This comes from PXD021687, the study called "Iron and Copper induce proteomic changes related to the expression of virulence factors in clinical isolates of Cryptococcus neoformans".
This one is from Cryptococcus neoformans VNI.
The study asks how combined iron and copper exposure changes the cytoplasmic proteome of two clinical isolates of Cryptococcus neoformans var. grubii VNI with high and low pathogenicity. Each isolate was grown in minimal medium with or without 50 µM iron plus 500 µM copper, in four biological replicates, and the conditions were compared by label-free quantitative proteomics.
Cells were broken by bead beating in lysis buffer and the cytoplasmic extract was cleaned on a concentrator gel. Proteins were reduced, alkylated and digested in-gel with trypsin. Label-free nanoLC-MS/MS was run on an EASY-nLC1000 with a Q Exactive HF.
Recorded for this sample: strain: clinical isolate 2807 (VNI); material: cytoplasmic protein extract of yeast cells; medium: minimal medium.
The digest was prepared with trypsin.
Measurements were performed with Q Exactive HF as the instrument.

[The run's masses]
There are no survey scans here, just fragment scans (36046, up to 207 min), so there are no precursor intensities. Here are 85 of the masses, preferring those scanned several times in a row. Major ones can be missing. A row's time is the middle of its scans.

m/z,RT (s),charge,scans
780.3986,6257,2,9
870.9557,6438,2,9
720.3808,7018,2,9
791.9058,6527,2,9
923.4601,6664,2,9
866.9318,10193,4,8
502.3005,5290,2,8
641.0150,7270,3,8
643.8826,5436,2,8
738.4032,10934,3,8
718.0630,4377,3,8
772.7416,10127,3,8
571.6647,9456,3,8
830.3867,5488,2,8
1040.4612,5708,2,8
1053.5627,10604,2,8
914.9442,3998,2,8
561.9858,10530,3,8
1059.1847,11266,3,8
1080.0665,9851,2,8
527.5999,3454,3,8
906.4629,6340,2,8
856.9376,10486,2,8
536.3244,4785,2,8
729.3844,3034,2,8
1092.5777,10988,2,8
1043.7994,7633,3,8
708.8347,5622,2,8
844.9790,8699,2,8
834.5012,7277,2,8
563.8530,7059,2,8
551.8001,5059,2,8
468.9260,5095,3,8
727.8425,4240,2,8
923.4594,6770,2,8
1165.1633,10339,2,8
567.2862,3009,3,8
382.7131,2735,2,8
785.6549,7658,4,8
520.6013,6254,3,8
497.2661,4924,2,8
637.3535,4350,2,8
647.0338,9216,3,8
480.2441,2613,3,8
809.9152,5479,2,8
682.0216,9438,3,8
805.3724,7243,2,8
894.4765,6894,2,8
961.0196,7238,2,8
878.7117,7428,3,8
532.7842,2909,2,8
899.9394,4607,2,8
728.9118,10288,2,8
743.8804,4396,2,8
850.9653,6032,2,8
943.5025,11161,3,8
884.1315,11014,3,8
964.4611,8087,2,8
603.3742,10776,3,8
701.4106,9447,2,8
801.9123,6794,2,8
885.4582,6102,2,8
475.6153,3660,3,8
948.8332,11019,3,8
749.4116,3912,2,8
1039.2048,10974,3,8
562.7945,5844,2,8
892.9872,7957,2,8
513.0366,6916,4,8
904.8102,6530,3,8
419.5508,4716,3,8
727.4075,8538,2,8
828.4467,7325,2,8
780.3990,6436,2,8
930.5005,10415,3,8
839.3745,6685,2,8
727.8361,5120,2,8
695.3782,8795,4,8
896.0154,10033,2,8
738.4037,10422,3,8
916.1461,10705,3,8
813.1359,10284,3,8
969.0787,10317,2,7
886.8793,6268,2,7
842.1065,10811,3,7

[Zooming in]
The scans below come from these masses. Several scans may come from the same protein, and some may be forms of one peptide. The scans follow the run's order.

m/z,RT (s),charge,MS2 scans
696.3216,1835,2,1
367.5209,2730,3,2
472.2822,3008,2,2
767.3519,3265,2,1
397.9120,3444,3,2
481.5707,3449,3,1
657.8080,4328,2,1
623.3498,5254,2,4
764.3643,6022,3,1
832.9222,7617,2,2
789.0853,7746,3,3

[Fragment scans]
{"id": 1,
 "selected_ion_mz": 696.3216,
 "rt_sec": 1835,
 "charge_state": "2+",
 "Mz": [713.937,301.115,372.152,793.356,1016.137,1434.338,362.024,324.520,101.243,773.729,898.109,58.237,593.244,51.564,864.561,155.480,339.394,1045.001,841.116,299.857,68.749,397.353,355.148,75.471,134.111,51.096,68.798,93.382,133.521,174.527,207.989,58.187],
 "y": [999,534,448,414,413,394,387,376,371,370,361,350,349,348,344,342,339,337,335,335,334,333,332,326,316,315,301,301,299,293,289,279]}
Labelled peaks: 593.244 is y6+, 793.356 is y8+ +VT, 301.115 is b3+ +GQD, 372.152 is b4+ +A
Best hit: GQDAAGVVTC(+57.02)GSGGR (0.90)
Source protein: Amidophosphoribosyltransferase (CNAG_02853, J9VMK7)

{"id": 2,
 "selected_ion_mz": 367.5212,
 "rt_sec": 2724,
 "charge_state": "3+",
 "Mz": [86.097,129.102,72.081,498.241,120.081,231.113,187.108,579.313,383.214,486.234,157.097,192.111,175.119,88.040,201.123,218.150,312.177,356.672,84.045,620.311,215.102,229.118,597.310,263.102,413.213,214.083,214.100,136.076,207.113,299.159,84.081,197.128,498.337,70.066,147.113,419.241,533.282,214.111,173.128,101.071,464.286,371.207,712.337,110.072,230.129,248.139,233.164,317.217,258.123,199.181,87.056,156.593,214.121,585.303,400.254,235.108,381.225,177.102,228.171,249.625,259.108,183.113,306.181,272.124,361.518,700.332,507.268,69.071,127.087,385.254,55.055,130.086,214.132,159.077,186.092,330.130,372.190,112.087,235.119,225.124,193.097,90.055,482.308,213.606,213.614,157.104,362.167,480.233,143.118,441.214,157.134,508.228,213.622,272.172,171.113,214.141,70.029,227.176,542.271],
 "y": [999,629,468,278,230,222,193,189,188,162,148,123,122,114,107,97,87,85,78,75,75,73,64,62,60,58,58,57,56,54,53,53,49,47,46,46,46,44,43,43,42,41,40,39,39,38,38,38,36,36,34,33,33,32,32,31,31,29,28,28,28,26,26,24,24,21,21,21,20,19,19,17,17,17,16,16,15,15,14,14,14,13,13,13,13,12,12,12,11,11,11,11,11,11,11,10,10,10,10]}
Labelled peaks: 175.119 is y1+ +R, 312.177 is y2+ +H, 156.593 is y2++, 383.214 is y3+ +A, 192.111 is y3++, 498.241 is y4+ +D, 249.625 is y4++, 597.310 is y5+ +V, 299.159 is y5++, 712.337 is y6+ +D, 356.672 is y6++, 413.213 is y7++ +L, 480.233 is y4-H2O+, 258.123 is b2-H2O+, 259.108 is b2-NH3+, 371.207 is b3-H2O+, 372.190 is b3-NH3+, 486.234 is b4-H2O+, 585.303 is b5-H2O+, 700.332 is b6-H2O+, 101.071 is a1+, 248.139 is a2+, 361.518 is prec-H2O+++, 187.108 is internal DV-CO, 201.123 is internal LD-CO, 215.102 is internal DV, 229.118 is internal LD, 330.130 is internal DVD, 72.081 is imm(V), 84.045 is imm(Q-NH3), 86.097 is imm(L/I), 88.040 is imm(D), 110.072 is imm(H), 112.087 is imm(R-NH3), 120.081 is imm(F)
Best hit: QFLDVDAHR (0.99)
Source protein: Amidophosphoribosyltransferase (CNAG_02853, J9VMK7)

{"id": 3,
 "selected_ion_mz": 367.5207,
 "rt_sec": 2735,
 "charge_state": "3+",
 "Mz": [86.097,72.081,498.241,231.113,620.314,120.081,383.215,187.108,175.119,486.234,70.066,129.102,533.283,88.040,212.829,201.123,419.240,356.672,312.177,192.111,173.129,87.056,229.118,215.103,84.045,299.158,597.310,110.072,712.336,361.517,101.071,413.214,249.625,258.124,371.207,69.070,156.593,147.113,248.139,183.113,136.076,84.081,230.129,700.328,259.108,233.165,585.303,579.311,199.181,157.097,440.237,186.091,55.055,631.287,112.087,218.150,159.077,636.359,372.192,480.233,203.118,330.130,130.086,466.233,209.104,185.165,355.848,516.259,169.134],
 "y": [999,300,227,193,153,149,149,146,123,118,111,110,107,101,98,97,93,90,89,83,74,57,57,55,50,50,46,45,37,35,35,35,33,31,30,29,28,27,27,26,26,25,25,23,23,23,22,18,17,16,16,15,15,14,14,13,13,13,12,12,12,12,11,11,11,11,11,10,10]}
The same precursor as scan 2 and at about the same time. The peaks in common include that scan's y3++, y4+, y4++, y5+, y5++, y6+, y6++ and y7++.
Labelled peaks: 175.119 is y1+ +R, 312.177 is y2+ +H, 156.593 is y2++, 383.215 is y3+ +A, 192.111 is y3++, 498.241 is y4+ +D, 249.625 is y4++, 597.310 is y5+ +V, 299.158 is y5++, 712.336 is y6+ +D, 356.672 is y6++, 413.214 is y7++ +L, 480.233 is y4-H2O+, 258.124 is b2-H2O+, 259.108 is b2-NH3+, 371.207 is b3-H2O+, 372.192 is b3-NH3+, 486.234 is b4-H2O+, 585.303 is b5-H2O+, 700.328 is b6-H2O+, 101.071 is a1+, 248.139 is a2+, 361.517 is prec-H2O+++, 187.108 is internal DV-CO, 201.123 is internal LD-CO, 209.104 is internal AH, 215.103 is internal DV, 229.118 is internal LD, 330.130 is internal DVD, 72.081 is imm(V), 84.045 is imm(Q-NH3), 86.097 is imm(L/I), 88.040 is imm(D), 110.072 is imm(H), 112.087 is imm(R-NH3), 120.081 is imm(F)
Best hit: QFLDVDAHR (0.99)
Source protein: Amidophosphoribosyltransferase (CNAG_02853, J9VMK7)

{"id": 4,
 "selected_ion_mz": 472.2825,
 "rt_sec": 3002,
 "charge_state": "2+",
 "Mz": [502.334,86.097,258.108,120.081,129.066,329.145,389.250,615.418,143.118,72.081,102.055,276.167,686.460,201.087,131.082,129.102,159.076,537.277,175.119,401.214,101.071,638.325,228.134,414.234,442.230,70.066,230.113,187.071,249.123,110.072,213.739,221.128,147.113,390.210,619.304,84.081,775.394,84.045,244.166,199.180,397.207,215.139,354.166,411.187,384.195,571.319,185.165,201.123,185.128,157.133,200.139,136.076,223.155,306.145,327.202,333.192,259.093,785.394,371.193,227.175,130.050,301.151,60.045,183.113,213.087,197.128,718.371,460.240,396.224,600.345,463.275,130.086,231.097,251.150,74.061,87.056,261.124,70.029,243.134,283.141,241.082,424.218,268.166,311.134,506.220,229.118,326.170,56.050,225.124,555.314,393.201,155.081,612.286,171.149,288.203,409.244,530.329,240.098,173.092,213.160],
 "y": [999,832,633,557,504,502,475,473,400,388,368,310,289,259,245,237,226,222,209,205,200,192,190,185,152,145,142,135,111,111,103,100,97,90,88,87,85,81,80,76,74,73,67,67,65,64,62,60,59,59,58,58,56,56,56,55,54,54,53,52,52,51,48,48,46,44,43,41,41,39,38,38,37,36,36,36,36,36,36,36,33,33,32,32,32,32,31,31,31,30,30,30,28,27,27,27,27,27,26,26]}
Labelled peaks: 175.119 is y1+ +R, 276.167 is y2+ +T, 389.250 is y3+ +I, 502.334 is y4+ +I, 615.418 is y5+ +I, 686.460 is y6+ +A, 129.066 is b2+ +AG, 258.108 is b3+ +E, 329.145 is b4+ +A, 442.230 is b5+ +I, 555.314 is b6+ +I, 240.098 is b3-H2O+, 311.134 is b4-H2O+, 424.218 is b5-H2O+, 101.071 is a2+, 230.113 is a3+, 301.151 is a4+, 414.234 is a5+, 463.275 is prec-H2O++, 157.133 is internal AI-CO, 159.076 is internal GE-CO, 173.092 is internal EA-CO, 185.128 is internal AI, 187.071 is internal GE, 197.128 is internal IT-H2O, 199.180 is internal II-CO, 201.087 is internal EA, 215.139 is internal IT, 227.175 is internal II, 371.193 is internal GEAI, 74.061 is imm(T), 84.045 is imm(E-H2O), 86.097 is imm(L/I), 102.055 is imm(E)
Best hit: AGEAIIITR (0.99)
Source protein: Amidophosphoribosyltransferase (CNAG_02853, J9VMK7)

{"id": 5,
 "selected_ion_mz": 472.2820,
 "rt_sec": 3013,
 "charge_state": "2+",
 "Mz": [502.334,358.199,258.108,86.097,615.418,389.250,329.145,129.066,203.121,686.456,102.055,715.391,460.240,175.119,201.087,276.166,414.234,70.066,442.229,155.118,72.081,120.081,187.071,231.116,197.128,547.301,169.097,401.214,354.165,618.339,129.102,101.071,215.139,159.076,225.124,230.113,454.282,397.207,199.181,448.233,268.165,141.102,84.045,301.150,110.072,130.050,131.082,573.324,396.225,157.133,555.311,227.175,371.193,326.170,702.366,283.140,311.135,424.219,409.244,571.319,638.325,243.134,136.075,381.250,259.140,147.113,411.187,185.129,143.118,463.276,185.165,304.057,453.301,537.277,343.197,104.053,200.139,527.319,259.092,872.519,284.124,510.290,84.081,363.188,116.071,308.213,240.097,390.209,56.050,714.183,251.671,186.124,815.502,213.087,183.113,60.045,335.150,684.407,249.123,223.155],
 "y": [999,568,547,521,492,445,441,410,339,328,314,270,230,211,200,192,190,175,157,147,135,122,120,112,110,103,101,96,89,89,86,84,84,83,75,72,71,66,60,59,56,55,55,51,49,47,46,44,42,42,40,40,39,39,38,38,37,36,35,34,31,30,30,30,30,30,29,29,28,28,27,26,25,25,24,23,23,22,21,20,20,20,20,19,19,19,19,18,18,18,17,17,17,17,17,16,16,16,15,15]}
The same precursor as scan 4 and at about the same time. Shared peaks include scan 4's b5+, b6+, y1+, y2+, y3+, y4+, y5+ and y6+.
Labelled peaks: 175.119 is y1+ +R, 276.166 is y2+ +T, 389.250 is y3+ +I, 502.334 is y4+ +I, 251.671 is y4++, 615.418 is y5+ +I, 308.213 is y5++, 686.456 is y6+ +A, 815.502 is y7+ +E, 872.519 is y8+ +G, 129.066 is b2+ +AG, 258.108 is b3+ +E, 329.145 is b4+ +A, 442.229 is b5+ +I, 555.311 is b6+ +I, 259.140 is y2-NH3+, 240.097 is b3-H2O+, 311.135 is b4-H2O+, 424.219 is b5-H2O+, 101.071 is a2+, 230.113 is a3+, 301.150 is a4+, 414.234 is a5+, 527.319 is a6+, 463.276 is prec-H2O++, 157.133 is internal AI-CO, 159.076 is internal GE-CO, 185.129 is internal AI, 187.071 is internal GE, 197.128 is internal IT-H2O, 199.181 is internal II-CO, 201.087 is internal EA, 215.139 is internal IT, 227.175 is internal II, 371.193 is internal GEAI, 84.045 is imm(E-H2O), 86.097 is imm(L/I), 102.055 is imm(E)
Best hit: AGEAIIITR (0.99)
Source protein: Amidophosphoribosyltransferase (CNAG_02853, J9VMK7)
Another precursor seems to contribute: VMPAVIC(+57.02)R/2 at m/z 473.25, with 231.116 is b2+, 335.150 is y2+, 448.233 is y3+, 547.301 is y4+, 618.339 is y5+, 715.391 is y6+

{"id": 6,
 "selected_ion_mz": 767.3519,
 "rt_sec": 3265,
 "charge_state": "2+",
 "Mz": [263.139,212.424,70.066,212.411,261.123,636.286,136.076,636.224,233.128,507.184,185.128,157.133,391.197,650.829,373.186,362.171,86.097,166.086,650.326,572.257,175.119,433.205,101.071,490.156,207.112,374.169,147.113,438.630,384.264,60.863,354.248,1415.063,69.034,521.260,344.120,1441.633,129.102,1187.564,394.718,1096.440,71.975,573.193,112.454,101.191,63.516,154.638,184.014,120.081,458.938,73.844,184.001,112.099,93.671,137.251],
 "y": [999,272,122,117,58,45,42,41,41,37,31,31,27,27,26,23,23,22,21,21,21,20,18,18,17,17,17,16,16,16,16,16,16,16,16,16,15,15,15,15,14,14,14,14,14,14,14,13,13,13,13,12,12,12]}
Labelled peaks: 166.086 is y1+ +F, 263.139 is y2+ +P, 391.197 is y3+ +Q, 261.123 is b2+ +YP, 362.171 is b3+ +T, 433.205 is b4+ +A, 572.257 is b12++, 636.286 is b13++ +Q, 373.186 is y3-H2O+, 374.169 is y3-NH3+, 233.128 is a2+, 70.066 is imm(P), 101.071 is imm(Q), 120.081 is imm(F), 136.076 is imm(Y)
Best hit: YPTAGSSAHAEAQPF (0.80)
Source protein: Amidophosphoribosyltransferase (CNAG_02853, J9VMK7), if the peptide is right

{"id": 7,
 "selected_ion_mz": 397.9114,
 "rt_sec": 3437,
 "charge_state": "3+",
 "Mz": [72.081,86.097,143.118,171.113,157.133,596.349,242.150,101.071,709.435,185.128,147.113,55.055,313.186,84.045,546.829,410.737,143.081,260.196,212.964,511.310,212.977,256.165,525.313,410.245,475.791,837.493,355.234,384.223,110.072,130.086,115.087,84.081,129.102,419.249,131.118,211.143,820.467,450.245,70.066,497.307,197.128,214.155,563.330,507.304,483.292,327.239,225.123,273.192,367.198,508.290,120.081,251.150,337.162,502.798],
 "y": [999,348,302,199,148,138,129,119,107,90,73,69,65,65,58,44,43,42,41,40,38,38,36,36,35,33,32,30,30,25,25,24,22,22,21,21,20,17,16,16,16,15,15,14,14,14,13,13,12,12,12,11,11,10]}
Labelled peaks: 147.113 is y1+ +K, 260.196 is y2+ +L, 525.313 is y4+ +QH, 596.349 is y5+ +A, 709.435 is y6+ +L, 837.493 is y7+ +Q, 419.249 is y7++, 475.791 is y8++ +L, 511.310 is y9++ +A, 546.829 is y10++ +A, 171.113 is b2+ +VA, 242.150 is b3+ +A, 355.234 is b4+ +L, 483.292 is b5+ +Q, 129.102 is y1-H2O+, 130.086 is y1-NH3+, 507.304 is y4-H2O+, 508.290 is y4-NH3+, 820.467 is y7-NH3+, 410.737 is y7-NH3++, 502.798 is y9-NH3++, 143.118 is a2+, 214.155 is a3+, 327.239 is a4+, 115.087 is internal AA-CO, 143.081 is internal AA, 157.133 is internal AL-CO, 185.128 is internal AL, 251.150 is internal HL, 256.165 is internal AAL, 313.186 is internal ALQ, 337.162 is internal AQH, 384.223 is internal AALQ, 450.245 is internal LAQH, 72.081 is imm(V), 84.045 is imm(Q-NH3), 84.081 is imm(K-NH3), 86.097 is imm(L/I), 101.071 is imm(Q), 110.072 is imm(H)
Best hit: VAALQLAQHLK (0.99)
Source protein: Amidophosphoribosyltransferase (CNAG_02853, J9VMK7)

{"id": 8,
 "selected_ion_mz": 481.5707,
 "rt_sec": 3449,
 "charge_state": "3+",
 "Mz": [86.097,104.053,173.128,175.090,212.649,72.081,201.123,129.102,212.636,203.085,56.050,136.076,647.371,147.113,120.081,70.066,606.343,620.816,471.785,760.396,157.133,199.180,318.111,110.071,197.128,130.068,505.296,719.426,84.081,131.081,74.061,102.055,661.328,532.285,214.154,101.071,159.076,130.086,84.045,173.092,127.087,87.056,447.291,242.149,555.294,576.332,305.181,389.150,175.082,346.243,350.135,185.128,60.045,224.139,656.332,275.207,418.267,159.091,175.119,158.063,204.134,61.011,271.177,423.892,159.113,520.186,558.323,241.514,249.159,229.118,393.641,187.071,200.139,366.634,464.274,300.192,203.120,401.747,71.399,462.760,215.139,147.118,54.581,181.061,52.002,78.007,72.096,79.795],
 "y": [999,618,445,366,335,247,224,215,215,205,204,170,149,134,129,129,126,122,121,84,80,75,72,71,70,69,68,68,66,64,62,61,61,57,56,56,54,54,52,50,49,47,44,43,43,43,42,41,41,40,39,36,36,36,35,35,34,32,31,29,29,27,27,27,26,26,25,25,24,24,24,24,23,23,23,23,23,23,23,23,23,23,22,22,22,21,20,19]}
Labelled peaks: 147.113 is y1+ +K, 74.061 is y1++, 275.207 is y2+ +K, 346.243 is y3+ +A, 447.291 is y4+ +T, 576.332 is y5+ +E, 647.371 is y6+ +A, 555.294 is y10++, 620.816 is y11++ +M, 656.332 is y12++ +A, 203.085 is b2+ +MA, 520.186 is b5+ +MGE, 129.102 is y1-H2O+, 130.086 is y1-NH3+, 558.323 is y5-H2O+, 175.090 is a2+, 318.111 is internal MGE, 350.135 is internal GEY, 389.150 is internal AMGE, 84.045 is imm(E-H2O), 84.081 is imm(K-NH3), 86.097 is imm(L/I), 102.055 is imm(E), 104.053 is imm(M), 136.076 is imm(Y)
Best hit: MAMGEYLAETAKK (0.99)
Source protein: Amidophosphoribosyltransferase (CNAG_02853, J9VMK7)
Another precursor seems to contribute: QLITSLTGK/2 at m/z 480.79, with 204.134 is y2+, 242.149 is b2+, 305.181 is y3+, 418.267 is y4+, 505.296 is y5+, 606.343 is y6+, 719.426 is y7+

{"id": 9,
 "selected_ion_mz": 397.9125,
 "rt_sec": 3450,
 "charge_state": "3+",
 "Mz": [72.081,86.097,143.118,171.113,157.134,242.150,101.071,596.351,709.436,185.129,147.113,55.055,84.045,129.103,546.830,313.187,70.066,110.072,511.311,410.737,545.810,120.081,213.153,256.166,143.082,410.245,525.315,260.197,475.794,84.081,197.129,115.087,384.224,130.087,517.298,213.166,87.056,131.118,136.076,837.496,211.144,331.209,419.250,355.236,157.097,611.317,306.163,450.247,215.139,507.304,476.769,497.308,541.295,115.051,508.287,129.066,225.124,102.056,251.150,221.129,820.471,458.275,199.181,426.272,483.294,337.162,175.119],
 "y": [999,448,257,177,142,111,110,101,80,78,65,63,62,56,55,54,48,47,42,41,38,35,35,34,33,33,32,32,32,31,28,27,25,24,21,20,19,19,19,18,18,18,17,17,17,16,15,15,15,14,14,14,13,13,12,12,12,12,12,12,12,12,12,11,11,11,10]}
The same precursor as scan 7 and at about the same time. The peaks in common include that scan's y4+, y5+, y6+, y7+, y7++, y8++, y9++ and y10++.
Labelled peaks: 147.113 is y1+ +K, 260.197 is y2+ +L, 525.315 is y4+ +QH, 596.351 is y5+ +A, 709.436 is y6+ +L, 837.496 is y7+ +Q, 419.250 is y7++, 475.794 is y8++ +L, 511.311 is y9++ +A, 546.830 is y10++ +A, 171.113 is b2+ +VA, 242.150 is b3+ +A, 355.236 is b4+ +L, 483.294 is b5+ +Q, 129.103 is y1-H2O+, 130.087 is y1-NH3+, 507.304 is y4-H2O+, 508.287 is y4-NH3+, 820.471 is y7-NH3+, 410.737 is y7-NH3++, 143.118 is a2+, 115.087 is internal AA-CO, 143.082 is internal AA, 157.134 is internal AL-CO, 185.129 is internal AL, 251.150 is internal HL, 256.166 is internal AAL, 313.187 is internal ALQ, 337.162 is internal AQH, 384.224 is internal AALQ, 426.272 is internal ALQL, 450.247 is internal LAQH, 72.081 is imm(V), 84.045 is imm(Q-NH3), 84.081 is imm(K-NH3), 86.097 is imm(L/I), 101.071 is imm(Q), 110.072 is imm(H)
Best hit: VAALQLAQHLK (0.99)
Source protein: Amidophosphoribosyltransferase (CNAG_02853, J9VMK7)

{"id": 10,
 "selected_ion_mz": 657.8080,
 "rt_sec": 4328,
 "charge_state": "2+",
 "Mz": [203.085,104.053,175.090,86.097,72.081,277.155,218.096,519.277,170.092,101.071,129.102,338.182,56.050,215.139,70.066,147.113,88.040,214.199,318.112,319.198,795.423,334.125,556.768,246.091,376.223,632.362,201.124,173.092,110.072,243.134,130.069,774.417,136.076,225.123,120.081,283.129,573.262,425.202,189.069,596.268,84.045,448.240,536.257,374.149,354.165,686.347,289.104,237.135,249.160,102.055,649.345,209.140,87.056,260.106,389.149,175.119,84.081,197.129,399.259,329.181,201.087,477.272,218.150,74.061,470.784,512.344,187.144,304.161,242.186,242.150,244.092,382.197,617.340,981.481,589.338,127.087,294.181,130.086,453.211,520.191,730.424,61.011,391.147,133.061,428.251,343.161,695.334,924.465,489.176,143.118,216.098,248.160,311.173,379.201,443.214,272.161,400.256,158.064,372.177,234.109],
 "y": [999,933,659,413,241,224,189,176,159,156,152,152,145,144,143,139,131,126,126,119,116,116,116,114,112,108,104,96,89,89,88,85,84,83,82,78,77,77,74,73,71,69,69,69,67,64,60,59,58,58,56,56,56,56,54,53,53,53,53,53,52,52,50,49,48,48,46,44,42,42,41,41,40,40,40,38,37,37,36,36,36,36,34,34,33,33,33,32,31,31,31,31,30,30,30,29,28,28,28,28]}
Against scan 8, this peptide measures about 128.09 Da lighter. Shared peaks include scan 8's b2+, b5+ and y1+. Shifted by that mass, divided by the ion's charge: that scan's y3+ to 218.150 (y2+ here), y4+ to 319.198 (y3+ here), y5+ to 448.240 (y4+ here), y6+ to 519.277 (y5+ here), y11++ to 556.768 (y10++ here).
Labelled peaks: 147.113 is y1+ +K, 218.150 is y2+ +A, 319.198 is y3+ +T, 448.240 is y4+ +E, 519.277 is y5+ +A, 632.362 is y6+ +L, 795.423 is y7+ +Y, 924.465 is y8+ +E, 981.481 is y9+ +G, 556.768 is y10++ +M, 203.085 is b2+ +MA, 334.125 is b3+ +M, 391.147 is b4+ +G, 520.191 is b5+ +E, 129.102 is y1-H2O+, 130.086 is y1-NH3+, 201.124 is y2-NH3+, 175.090 is a2+, 173.092 is internal TA, 189.069 is internal MG, 201.087 is internal AE, 249.160 is internal YL-CO, 260.106 is internal AMG, 277.155 is internal YL, 318.112 is internal MGE, 389.149 is internal AMGE, 74.061 is imm(T), 84.045 is imm(E-H2O), 84.081 is imm(K-NH3), 86.097 is imm(L/I), 102.055 is imm(E), 104.053 is imm(M), 136.076 is imm(Y)
Best hit: MAMGEYLAETAK (0.99)
Source protein: Amidophosphoribosyltransferase (CNAG_02853, J9VMK7)
Another precursor seems to contribute: ELEAVANPIMTK/2 at m/z 658.35, with 243.134 is b2+, 248.160 is y2+, 372.177 is b3+, 379.201 is y3+, 443.214 is b4+, 589.338 is y5+, 774.417 is y7+

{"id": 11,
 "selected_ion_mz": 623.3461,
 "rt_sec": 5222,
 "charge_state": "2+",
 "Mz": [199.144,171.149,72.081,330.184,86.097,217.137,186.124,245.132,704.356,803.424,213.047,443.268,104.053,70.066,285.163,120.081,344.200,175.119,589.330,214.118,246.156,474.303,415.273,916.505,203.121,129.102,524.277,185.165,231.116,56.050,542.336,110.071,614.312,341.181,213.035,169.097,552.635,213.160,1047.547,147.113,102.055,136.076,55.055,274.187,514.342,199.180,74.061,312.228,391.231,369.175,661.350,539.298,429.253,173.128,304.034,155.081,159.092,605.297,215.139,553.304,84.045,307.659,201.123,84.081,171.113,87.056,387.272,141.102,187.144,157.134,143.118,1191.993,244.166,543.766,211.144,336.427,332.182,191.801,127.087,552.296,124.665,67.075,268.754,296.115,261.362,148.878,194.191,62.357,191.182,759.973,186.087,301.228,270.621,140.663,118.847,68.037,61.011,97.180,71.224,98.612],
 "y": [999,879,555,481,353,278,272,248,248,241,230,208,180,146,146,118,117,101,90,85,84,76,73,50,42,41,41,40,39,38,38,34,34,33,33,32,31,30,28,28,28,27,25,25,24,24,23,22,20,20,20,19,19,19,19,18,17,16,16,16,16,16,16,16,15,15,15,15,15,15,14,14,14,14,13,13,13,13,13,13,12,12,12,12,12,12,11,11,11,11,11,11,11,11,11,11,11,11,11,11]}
Labelled peaks: 175.119 is y1+ +R, 274.187 is y2+ +V, 387.272 is y3+ +I, 474.303 is y4+ +S, 589.330 is y5+ +D, 704.356 is y6+ +D, 803.424 is y7+ +V, 916.505 is y8+ +L, 1047.547 is y9+ +M, 524.277 is y9++, 199.144 is b2+ +VV, 330.184 is b3+ +M, 443.268 is b4+ +L, 542.336 is b5+ +V, 171.149 is a2+, 415.273 is a4+, 514.342 is a5+, 173.128 is internal SI-CO, 185.165 is internal LV-CO, 201.123 is internal SI, 203.121 is internal VM-CO, 213.160 is internal LV, 217.137 is internal ML-CO, 231.116 is internal VM, 245.132 is internal ML, 344.200 is internal VML, 72.081 is imm(V), 86.097 is imm(L/I), 104.053 is imm(M)
Best hit: VVMLVDDSIVR (0.99)
Source protein: Amidophosphoribosyltransferase (CNAG_02853, J9VMK7)

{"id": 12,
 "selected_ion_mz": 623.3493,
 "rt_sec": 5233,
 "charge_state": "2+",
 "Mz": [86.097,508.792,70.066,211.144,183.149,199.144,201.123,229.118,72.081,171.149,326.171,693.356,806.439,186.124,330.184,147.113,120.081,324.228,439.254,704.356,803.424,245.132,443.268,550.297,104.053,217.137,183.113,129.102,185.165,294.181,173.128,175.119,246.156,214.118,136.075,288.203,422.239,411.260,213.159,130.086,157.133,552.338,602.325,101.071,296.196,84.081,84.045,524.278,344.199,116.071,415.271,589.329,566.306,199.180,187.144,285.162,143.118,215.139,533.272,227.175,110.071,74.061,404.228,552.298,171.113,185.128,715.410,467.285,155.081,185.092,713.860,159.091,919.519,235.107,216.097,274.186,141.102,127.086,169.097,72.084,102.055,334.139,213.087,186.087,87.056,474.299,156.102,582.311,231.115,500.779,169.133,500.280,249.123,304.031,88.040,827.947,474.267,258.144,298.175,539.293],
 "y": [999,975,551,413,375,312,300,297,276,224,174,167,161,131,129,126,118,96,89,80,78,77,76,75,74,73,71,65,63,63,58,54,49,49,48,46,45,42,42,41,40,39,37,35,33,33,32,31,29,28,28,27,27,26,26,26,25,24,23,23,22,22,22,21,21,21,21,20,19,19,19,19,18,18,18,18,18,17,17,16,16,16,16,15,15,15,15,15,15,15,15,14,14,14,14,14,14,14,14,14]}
The same precursor as scan 11 and at about the same time. The peaks in common include scan 11's b4+, y1+, y2+, y4+, y5+, y6+, y7+ and y9++.
Labelled peaks: 175.119 is y1+ +R, 274.186 is y2+ +V, 474.299 is y4+ +SI, 589.329 is y5+ +D, 704.356 is y6+ +D, 803.424 is y7+ +V, 524.278 is y9++ +ML, 199.144 is b2+ +VV, 330.184 is b3+ +M, 443.268 is b4+ +L, 171.149 is a2+, 415.271 is a4+, 344.199 is internal VML, 72.081 is imm(V), 86.097 is imm(L/I), 88.040 is imm(D), 104.053 is imm(M)
Best hit: VVMLVDDSIVR (0.99)
Source protein: Amidophosphoribosyltransferase (CNAG_02853, J9VMK7)

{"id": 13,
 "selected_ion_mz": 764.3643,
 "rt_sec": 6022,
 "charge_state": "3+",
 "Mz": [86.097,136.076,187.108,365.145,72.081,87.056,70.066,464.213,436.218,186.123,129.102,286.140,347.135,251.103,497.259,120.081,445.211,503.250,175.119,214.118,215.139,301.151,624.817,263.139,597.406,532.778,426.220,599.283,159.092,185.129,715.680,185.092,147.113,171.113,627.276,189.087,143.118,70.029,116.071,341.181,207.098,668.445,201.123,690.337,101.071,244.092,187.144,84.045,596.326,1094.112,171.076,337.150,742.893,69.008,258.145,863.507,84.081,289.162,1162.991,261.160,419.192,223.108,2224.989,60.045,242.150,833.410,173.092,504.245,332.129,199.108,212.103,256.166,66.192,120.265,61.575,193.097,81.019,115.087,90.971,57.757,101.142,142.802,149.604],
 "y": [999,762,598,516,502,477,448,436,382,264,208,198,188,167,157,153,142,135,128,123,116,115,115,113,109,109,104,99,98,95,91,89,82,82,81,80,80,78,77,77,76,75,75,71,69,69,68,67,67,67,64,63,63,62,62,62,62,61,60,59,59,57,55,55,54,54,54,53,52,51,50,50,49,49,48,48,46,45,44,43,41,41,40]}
Labelled peaks: 175.119 is y1+ +R, 289.162 is y2+ +N, 426.220 is y3+ +H, 497.259 is y4+ +A, 596.326 is y5+ +V, 532.778 is y9++, 624.817 is y11++ +PS, 690.337 is y12++ +M, 251.103 is b2+ +YS, 365.145 is b3+ +N, 464.213 is b4+ +V, 627.276 is b5+ +Y, 347.135 is b3-H2O+, 223.108 is a2+, 337.150 is a3+, 436.218 is a4+, 599.283 is a5+, 143.118 is internal GI-CO, 171.113 is internal GI, 185.092 is internal PS, 186.123 is internal NV-CO, 214.118 is internal NV, 263.139 is internal VY, 286.140 is internal GID, 301.151 is internal SNV, 60.045 is imm(S), 70.066 is imm(P), 72.081 is imm(V), 84.045 is imm(E-H2O), 86.097 is imm(L/I), 87.056 is imm(N), 136.076 is imm(Y)
Best hit: YSNVYGIDMPSPEELVAHNR (0.99)
Source protein: Amidophosphoribosyltransferase (CNAG_02853, J9VMK7)

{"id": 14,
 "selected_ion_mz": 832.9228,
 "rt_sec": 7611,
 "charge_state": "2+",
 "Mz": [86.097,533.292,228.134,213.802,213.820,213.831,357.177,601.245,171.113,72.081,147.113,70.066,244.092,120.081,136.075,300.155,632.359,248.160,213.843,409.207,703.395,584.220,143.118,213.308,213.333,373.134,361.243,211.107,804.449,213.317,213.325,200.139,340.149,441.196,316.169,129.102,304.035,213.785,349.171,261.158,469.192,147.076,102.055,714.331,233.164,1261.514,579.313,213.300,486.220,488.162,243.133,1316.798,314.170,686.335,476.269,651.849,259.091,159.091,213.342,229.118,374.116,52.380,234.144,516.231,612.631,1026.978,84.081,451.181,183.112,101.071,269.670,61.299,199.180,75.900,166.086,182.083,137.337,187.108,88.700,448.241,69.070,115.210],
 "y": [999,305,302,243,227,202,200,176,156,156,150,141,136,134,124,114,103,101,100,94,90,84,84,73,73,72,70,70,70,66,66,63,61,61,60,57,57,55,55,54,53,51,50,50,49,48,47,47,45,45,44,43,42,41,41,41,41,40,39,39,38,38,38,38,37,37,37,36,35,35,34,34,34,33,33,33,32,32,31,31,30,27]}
Labelled peaks: 147.113 is y1+ +K, 248.160 is y2+ +T, 361.243 is y3+ +L, 476.269 is y4+ +D, 533.292 is y5+ +G, 632.359 is y6+ +V, 703.395 is y7+ +A, 804.449 is y8+ +T, 228.134 is b2+ +IN, 357.177 is b3+ +E, 486.220 is b4+ +E, 601.245 is b5+ +D, 714.331 is b6+ +I, 129.102 is y1-H2O+, 211.107 is b2-NH3+, 340.149 is b3-NH3+, 469.192 is b4-NH3+, 584.220 is b5-NH3+, 200.139 is a2+, 686.335 is a6+, 143.118 is internal AV-CO, 171.113 is internal AV, 229.118 is internal DI, 233.164 is internal IF-CO, 244.092 is internal NE, 259.091 is internal EE, 261.158 is internal IF, 373.134 is internal NEE, 374.116 is internal EED, 488.162 is internal NEED, 72.081 is imm(V), 84.081 is imm(K-NH3), 86.097 is imm(L/I), 102.055 is imm(E), 120.081 is imm(F)
Best hit: INEEDIFTAVGDLTK (0.99)
Source protein: Amidophosphoribosyltransferase (CNAG_02853, J9VMK7)

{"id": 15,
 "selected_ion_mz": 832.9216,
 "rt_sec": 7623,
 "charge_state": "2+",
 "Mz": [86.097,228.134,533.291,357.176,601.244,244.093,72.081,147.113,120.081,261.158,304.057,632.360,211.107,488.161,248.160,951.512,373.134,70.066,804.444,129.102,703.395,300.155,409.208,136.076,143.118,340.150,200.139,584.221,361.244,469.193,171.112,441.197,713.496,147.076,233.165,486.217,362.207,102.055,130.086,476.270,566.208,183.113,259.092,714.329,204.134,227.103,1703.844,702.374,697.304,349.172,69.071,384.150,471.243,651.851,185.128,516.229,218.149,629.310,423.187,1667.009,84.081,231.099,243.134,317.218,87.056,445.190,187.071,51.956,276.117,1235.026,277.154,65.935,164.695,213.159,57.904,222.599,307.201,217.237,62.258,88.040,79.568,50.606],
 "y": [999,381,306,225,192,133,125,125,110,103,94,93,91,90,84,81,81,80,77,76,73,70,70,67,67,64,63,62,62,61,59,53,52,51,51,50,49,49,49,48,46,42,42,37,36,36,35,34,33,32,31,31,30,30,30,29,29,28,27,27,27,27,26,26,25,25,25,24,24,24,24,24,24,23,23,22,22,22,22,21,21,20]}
The same precursor as scan 14 and at about the same time. The peaks in common include scan 14's y1+, y2+, y3+, y4+, y5+, y6+, y7+ and y8+.
Labelled peaks: 147.113 is y1+ +K, 248.160 is y2+ +T, 361.244 is y3+ +L, 476.270 is y4+ +D, 533.291 is y5+ +G, 632.360 is y6+ +V, 703.395 is y7+ +A, 804.444 is y8+ +T, 951.512 is y9+ +F, 228.134 is b2+ +IN, 357.176 is b3+ +E, 486.217 is b4+ +E, 601.244 is b5+ +D, 714.329 is b6+ +I, 129.102 is y1-H2O+, 130.086 is y1-NH3+, 211.107 is b2-NH3+, 340.150 is b3-NH3+, 469.193 is b4-NH3+, 584.221 is b5-NH3+, 697.304 is b6-NH3+, 200.139 is a2+, 143.118 is internal AV-CO, 171.112 is internal AV, 231.099 is internal EE-CO, 233.165 is internal IF-CO, 244.093 is internal NE, 259.092 is internal EE, 261.158 is internal IF, 362.207 is internal IFT, 373.134 is internal NEE, 488.161 is internal NEED, 72.081 is imm(V), 84.081 is imm(K-NH3), 86.097 is imm(L/I), 87.056 is imm(N), 88.040 is imm(D), 102.055 is imm(E), 120.081 is imm(F)
Best hit: INEEDIFTAVGDLTK (0.99)
Source protein: Amidophosphoribosyltransferase (CNAG_02853, J9VMK7)

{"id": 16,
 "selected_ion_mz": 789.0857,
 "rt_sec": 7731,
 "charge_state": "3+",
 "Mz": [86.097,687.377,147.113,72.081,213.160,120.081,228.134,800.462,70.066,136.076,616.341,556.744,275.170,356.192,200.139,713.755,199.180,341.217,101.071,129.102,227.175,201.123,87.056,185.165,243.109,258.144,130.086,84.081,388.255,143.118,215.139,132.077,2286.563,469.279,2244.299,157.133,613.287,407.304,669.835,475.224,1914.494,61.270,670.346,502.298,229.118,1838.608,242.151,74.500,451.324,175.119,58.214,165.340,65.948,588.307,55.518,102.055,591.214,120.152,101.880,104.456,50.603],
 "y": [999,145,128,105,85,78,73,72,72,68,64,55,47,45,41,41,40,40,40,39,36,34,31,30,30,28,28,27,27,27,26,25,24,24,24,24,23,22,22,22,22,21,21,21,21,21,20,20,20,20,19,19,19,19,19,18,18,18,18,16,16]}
Labelled peaks: 147.113 is y1+ +K, 275.170 is y2+ +Q, 388.255 is y3+ +L, 502.298 is y4+ +N, 616.341 is y5+ +N, 687.377 is y6+ +A, 800.462 is y7+ +L, 556.744 is b10++, 613.287 is b11++ +L, 669.835 is b12++ +L, 129.102 is y1-H2O+, 130.086 is y1-NH3+, 258.144 is y2-NH3+, 670.346 is y6-NH3+, 199.180 is internal LL-CO, 200.139 is internal IN-CO, 227.175 is internal LL, 228.134 is internal IN, 242.151 is internal LQ, 341.217 is internal LLN, 356.192 is internal NLQ, 84.081 is imm(K-NH3), 86.097 is imm(L/I), 87.056 is imm(N), 101.071 is imm(Q), 102.055 is imm(E)
Best hit: HINTDSDSELLLNILANNLQK (0.99)
Source protein: Amidophosphoribosyltransferase (CNAG_02853, J9VMK7)

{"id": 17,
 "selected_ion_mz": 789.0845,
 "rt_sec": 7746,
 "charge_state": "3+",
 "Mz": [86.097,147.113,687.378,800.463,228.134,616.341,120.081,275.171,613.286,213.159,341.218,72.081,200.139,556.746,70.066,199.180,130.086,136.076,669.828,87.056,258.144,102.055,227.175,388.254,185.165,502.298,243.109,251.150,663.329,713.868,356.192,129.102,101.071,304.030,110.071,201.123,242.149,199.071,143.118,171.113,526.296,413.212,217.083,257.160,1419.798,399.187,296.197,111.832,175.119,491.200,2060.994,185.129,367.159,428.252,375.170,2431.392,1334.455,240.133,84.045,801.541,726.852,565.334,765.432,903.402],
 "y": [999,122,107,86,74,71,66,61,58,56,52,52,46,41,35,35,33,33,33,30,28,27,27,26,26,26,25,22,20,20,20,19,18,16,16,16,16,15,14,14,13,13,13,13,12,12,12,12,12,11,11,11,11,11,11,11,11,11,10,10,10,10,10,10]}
The same precursor as scan 16 and at about the same time. Shared peaks include scan 16's b12++, y1+, y2+, y3+, y4+, y5+, y6+ and y7+.
Labelled peaks: 147.113 is y1+ +K, 275.171 is y2+ +Q, 388.254 is y3+ +L, 502.298 is y4+ +N, 616.341 is y5+ +N, 687.378 is y6+ +A, 800.463 is y7+ +L, 251.150 is b2+ +HI, 556.746 is b10++, 613.286 is b11++ +L, 669.828 is b12++ +L, 726.852 is b13++ +N, 129.102 is y1-H2O+, 130.086 is y1-NH3+, 257.160 is y2-H2O+, 258.144 is y2-NH3+, 491.200 is b9-H2O++, 185.129 is internal LA, 199.071 is internal TD-H2O, 199.180 is internal LL-CO, 200.139 is internal IN-CO, 217.083 is internal TD, 227.175 is internal LL, 228.134 is internal IN, 242.149 is internal LQ, 341.218 is internal LLN, 356.192 is internal NLQ, 413.212 is internal LANN, 84.045 is imm(E-H2O), 86.097 is imm(L/I), 87.056 is imm(N), 101.071 is imm(Q), 102.055 is imm(E), 110.071 is imm(H)
Best hit: HINTDSDSELLLNILANNLQK (0.99)
Source protein: Amidophosphoribosyltransferase (CNAG_02853, J9VMK7)

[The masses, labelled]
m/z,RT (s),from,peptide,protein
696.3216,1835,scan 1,GQDAAGVVTC(+57.02)GSGGR,Amidophosphoribosyltransferase (J9VMK7)
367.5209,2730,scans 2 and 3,QFLDVDAHR,Amidophosphoribosyltransferase (J9VMK7)
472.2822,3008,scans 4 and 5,AGEAIIITR,Amidophosphoribosyltransferase (J9VMK7)
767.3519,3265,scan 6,YPTAGSSAHAEAQPF (uncertain),"Amidophosphoribosyltransferase (J9VMK7), if the peptide is right"
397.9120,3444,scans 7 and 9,VAALQLAQHLK,Amidophosphoribosyltransferase (J9VMK7)
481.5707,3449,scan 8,MAMGEYLAETAKK,Amidophosphoribosyltransferase (J9VMK7)
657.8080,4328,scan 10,MAMGEYLAETAK,Amidophosphoribosyltransferase (J9VMK7)
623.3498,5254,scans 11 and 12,VVMLVDDSIVR,Amidophosphoribosyltransferase (J9VMK7)
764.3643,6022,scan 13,YSNVYGIDMPSPEELVAHNR,Amidophosphoribosyltransferase (J9VMK7)
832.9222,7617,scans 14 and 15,INEEDIFTAVGDLTK,Amidophosphoribosyltransferase (J9VMK7)
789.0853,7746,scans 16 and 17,HINTDSDSELLLNILANNLQK,Amidophosphoribosyltransferase (J9VMK7)

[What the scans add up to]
- Scans 1, 2, 3, 4, 5, 7, 8, 9, 10, 11, 12, 13, 14, 15, 16 and 17: 10 peptides of Amidophosphoribosyltransferase (CNAG_02853, J9VMK7). These scans cover residues 35-49, 120-149, 155-169, 234-242, 283-295, 316-326, 370-380 and 410-429 of its 554 residues. Scan 6 may belong here too.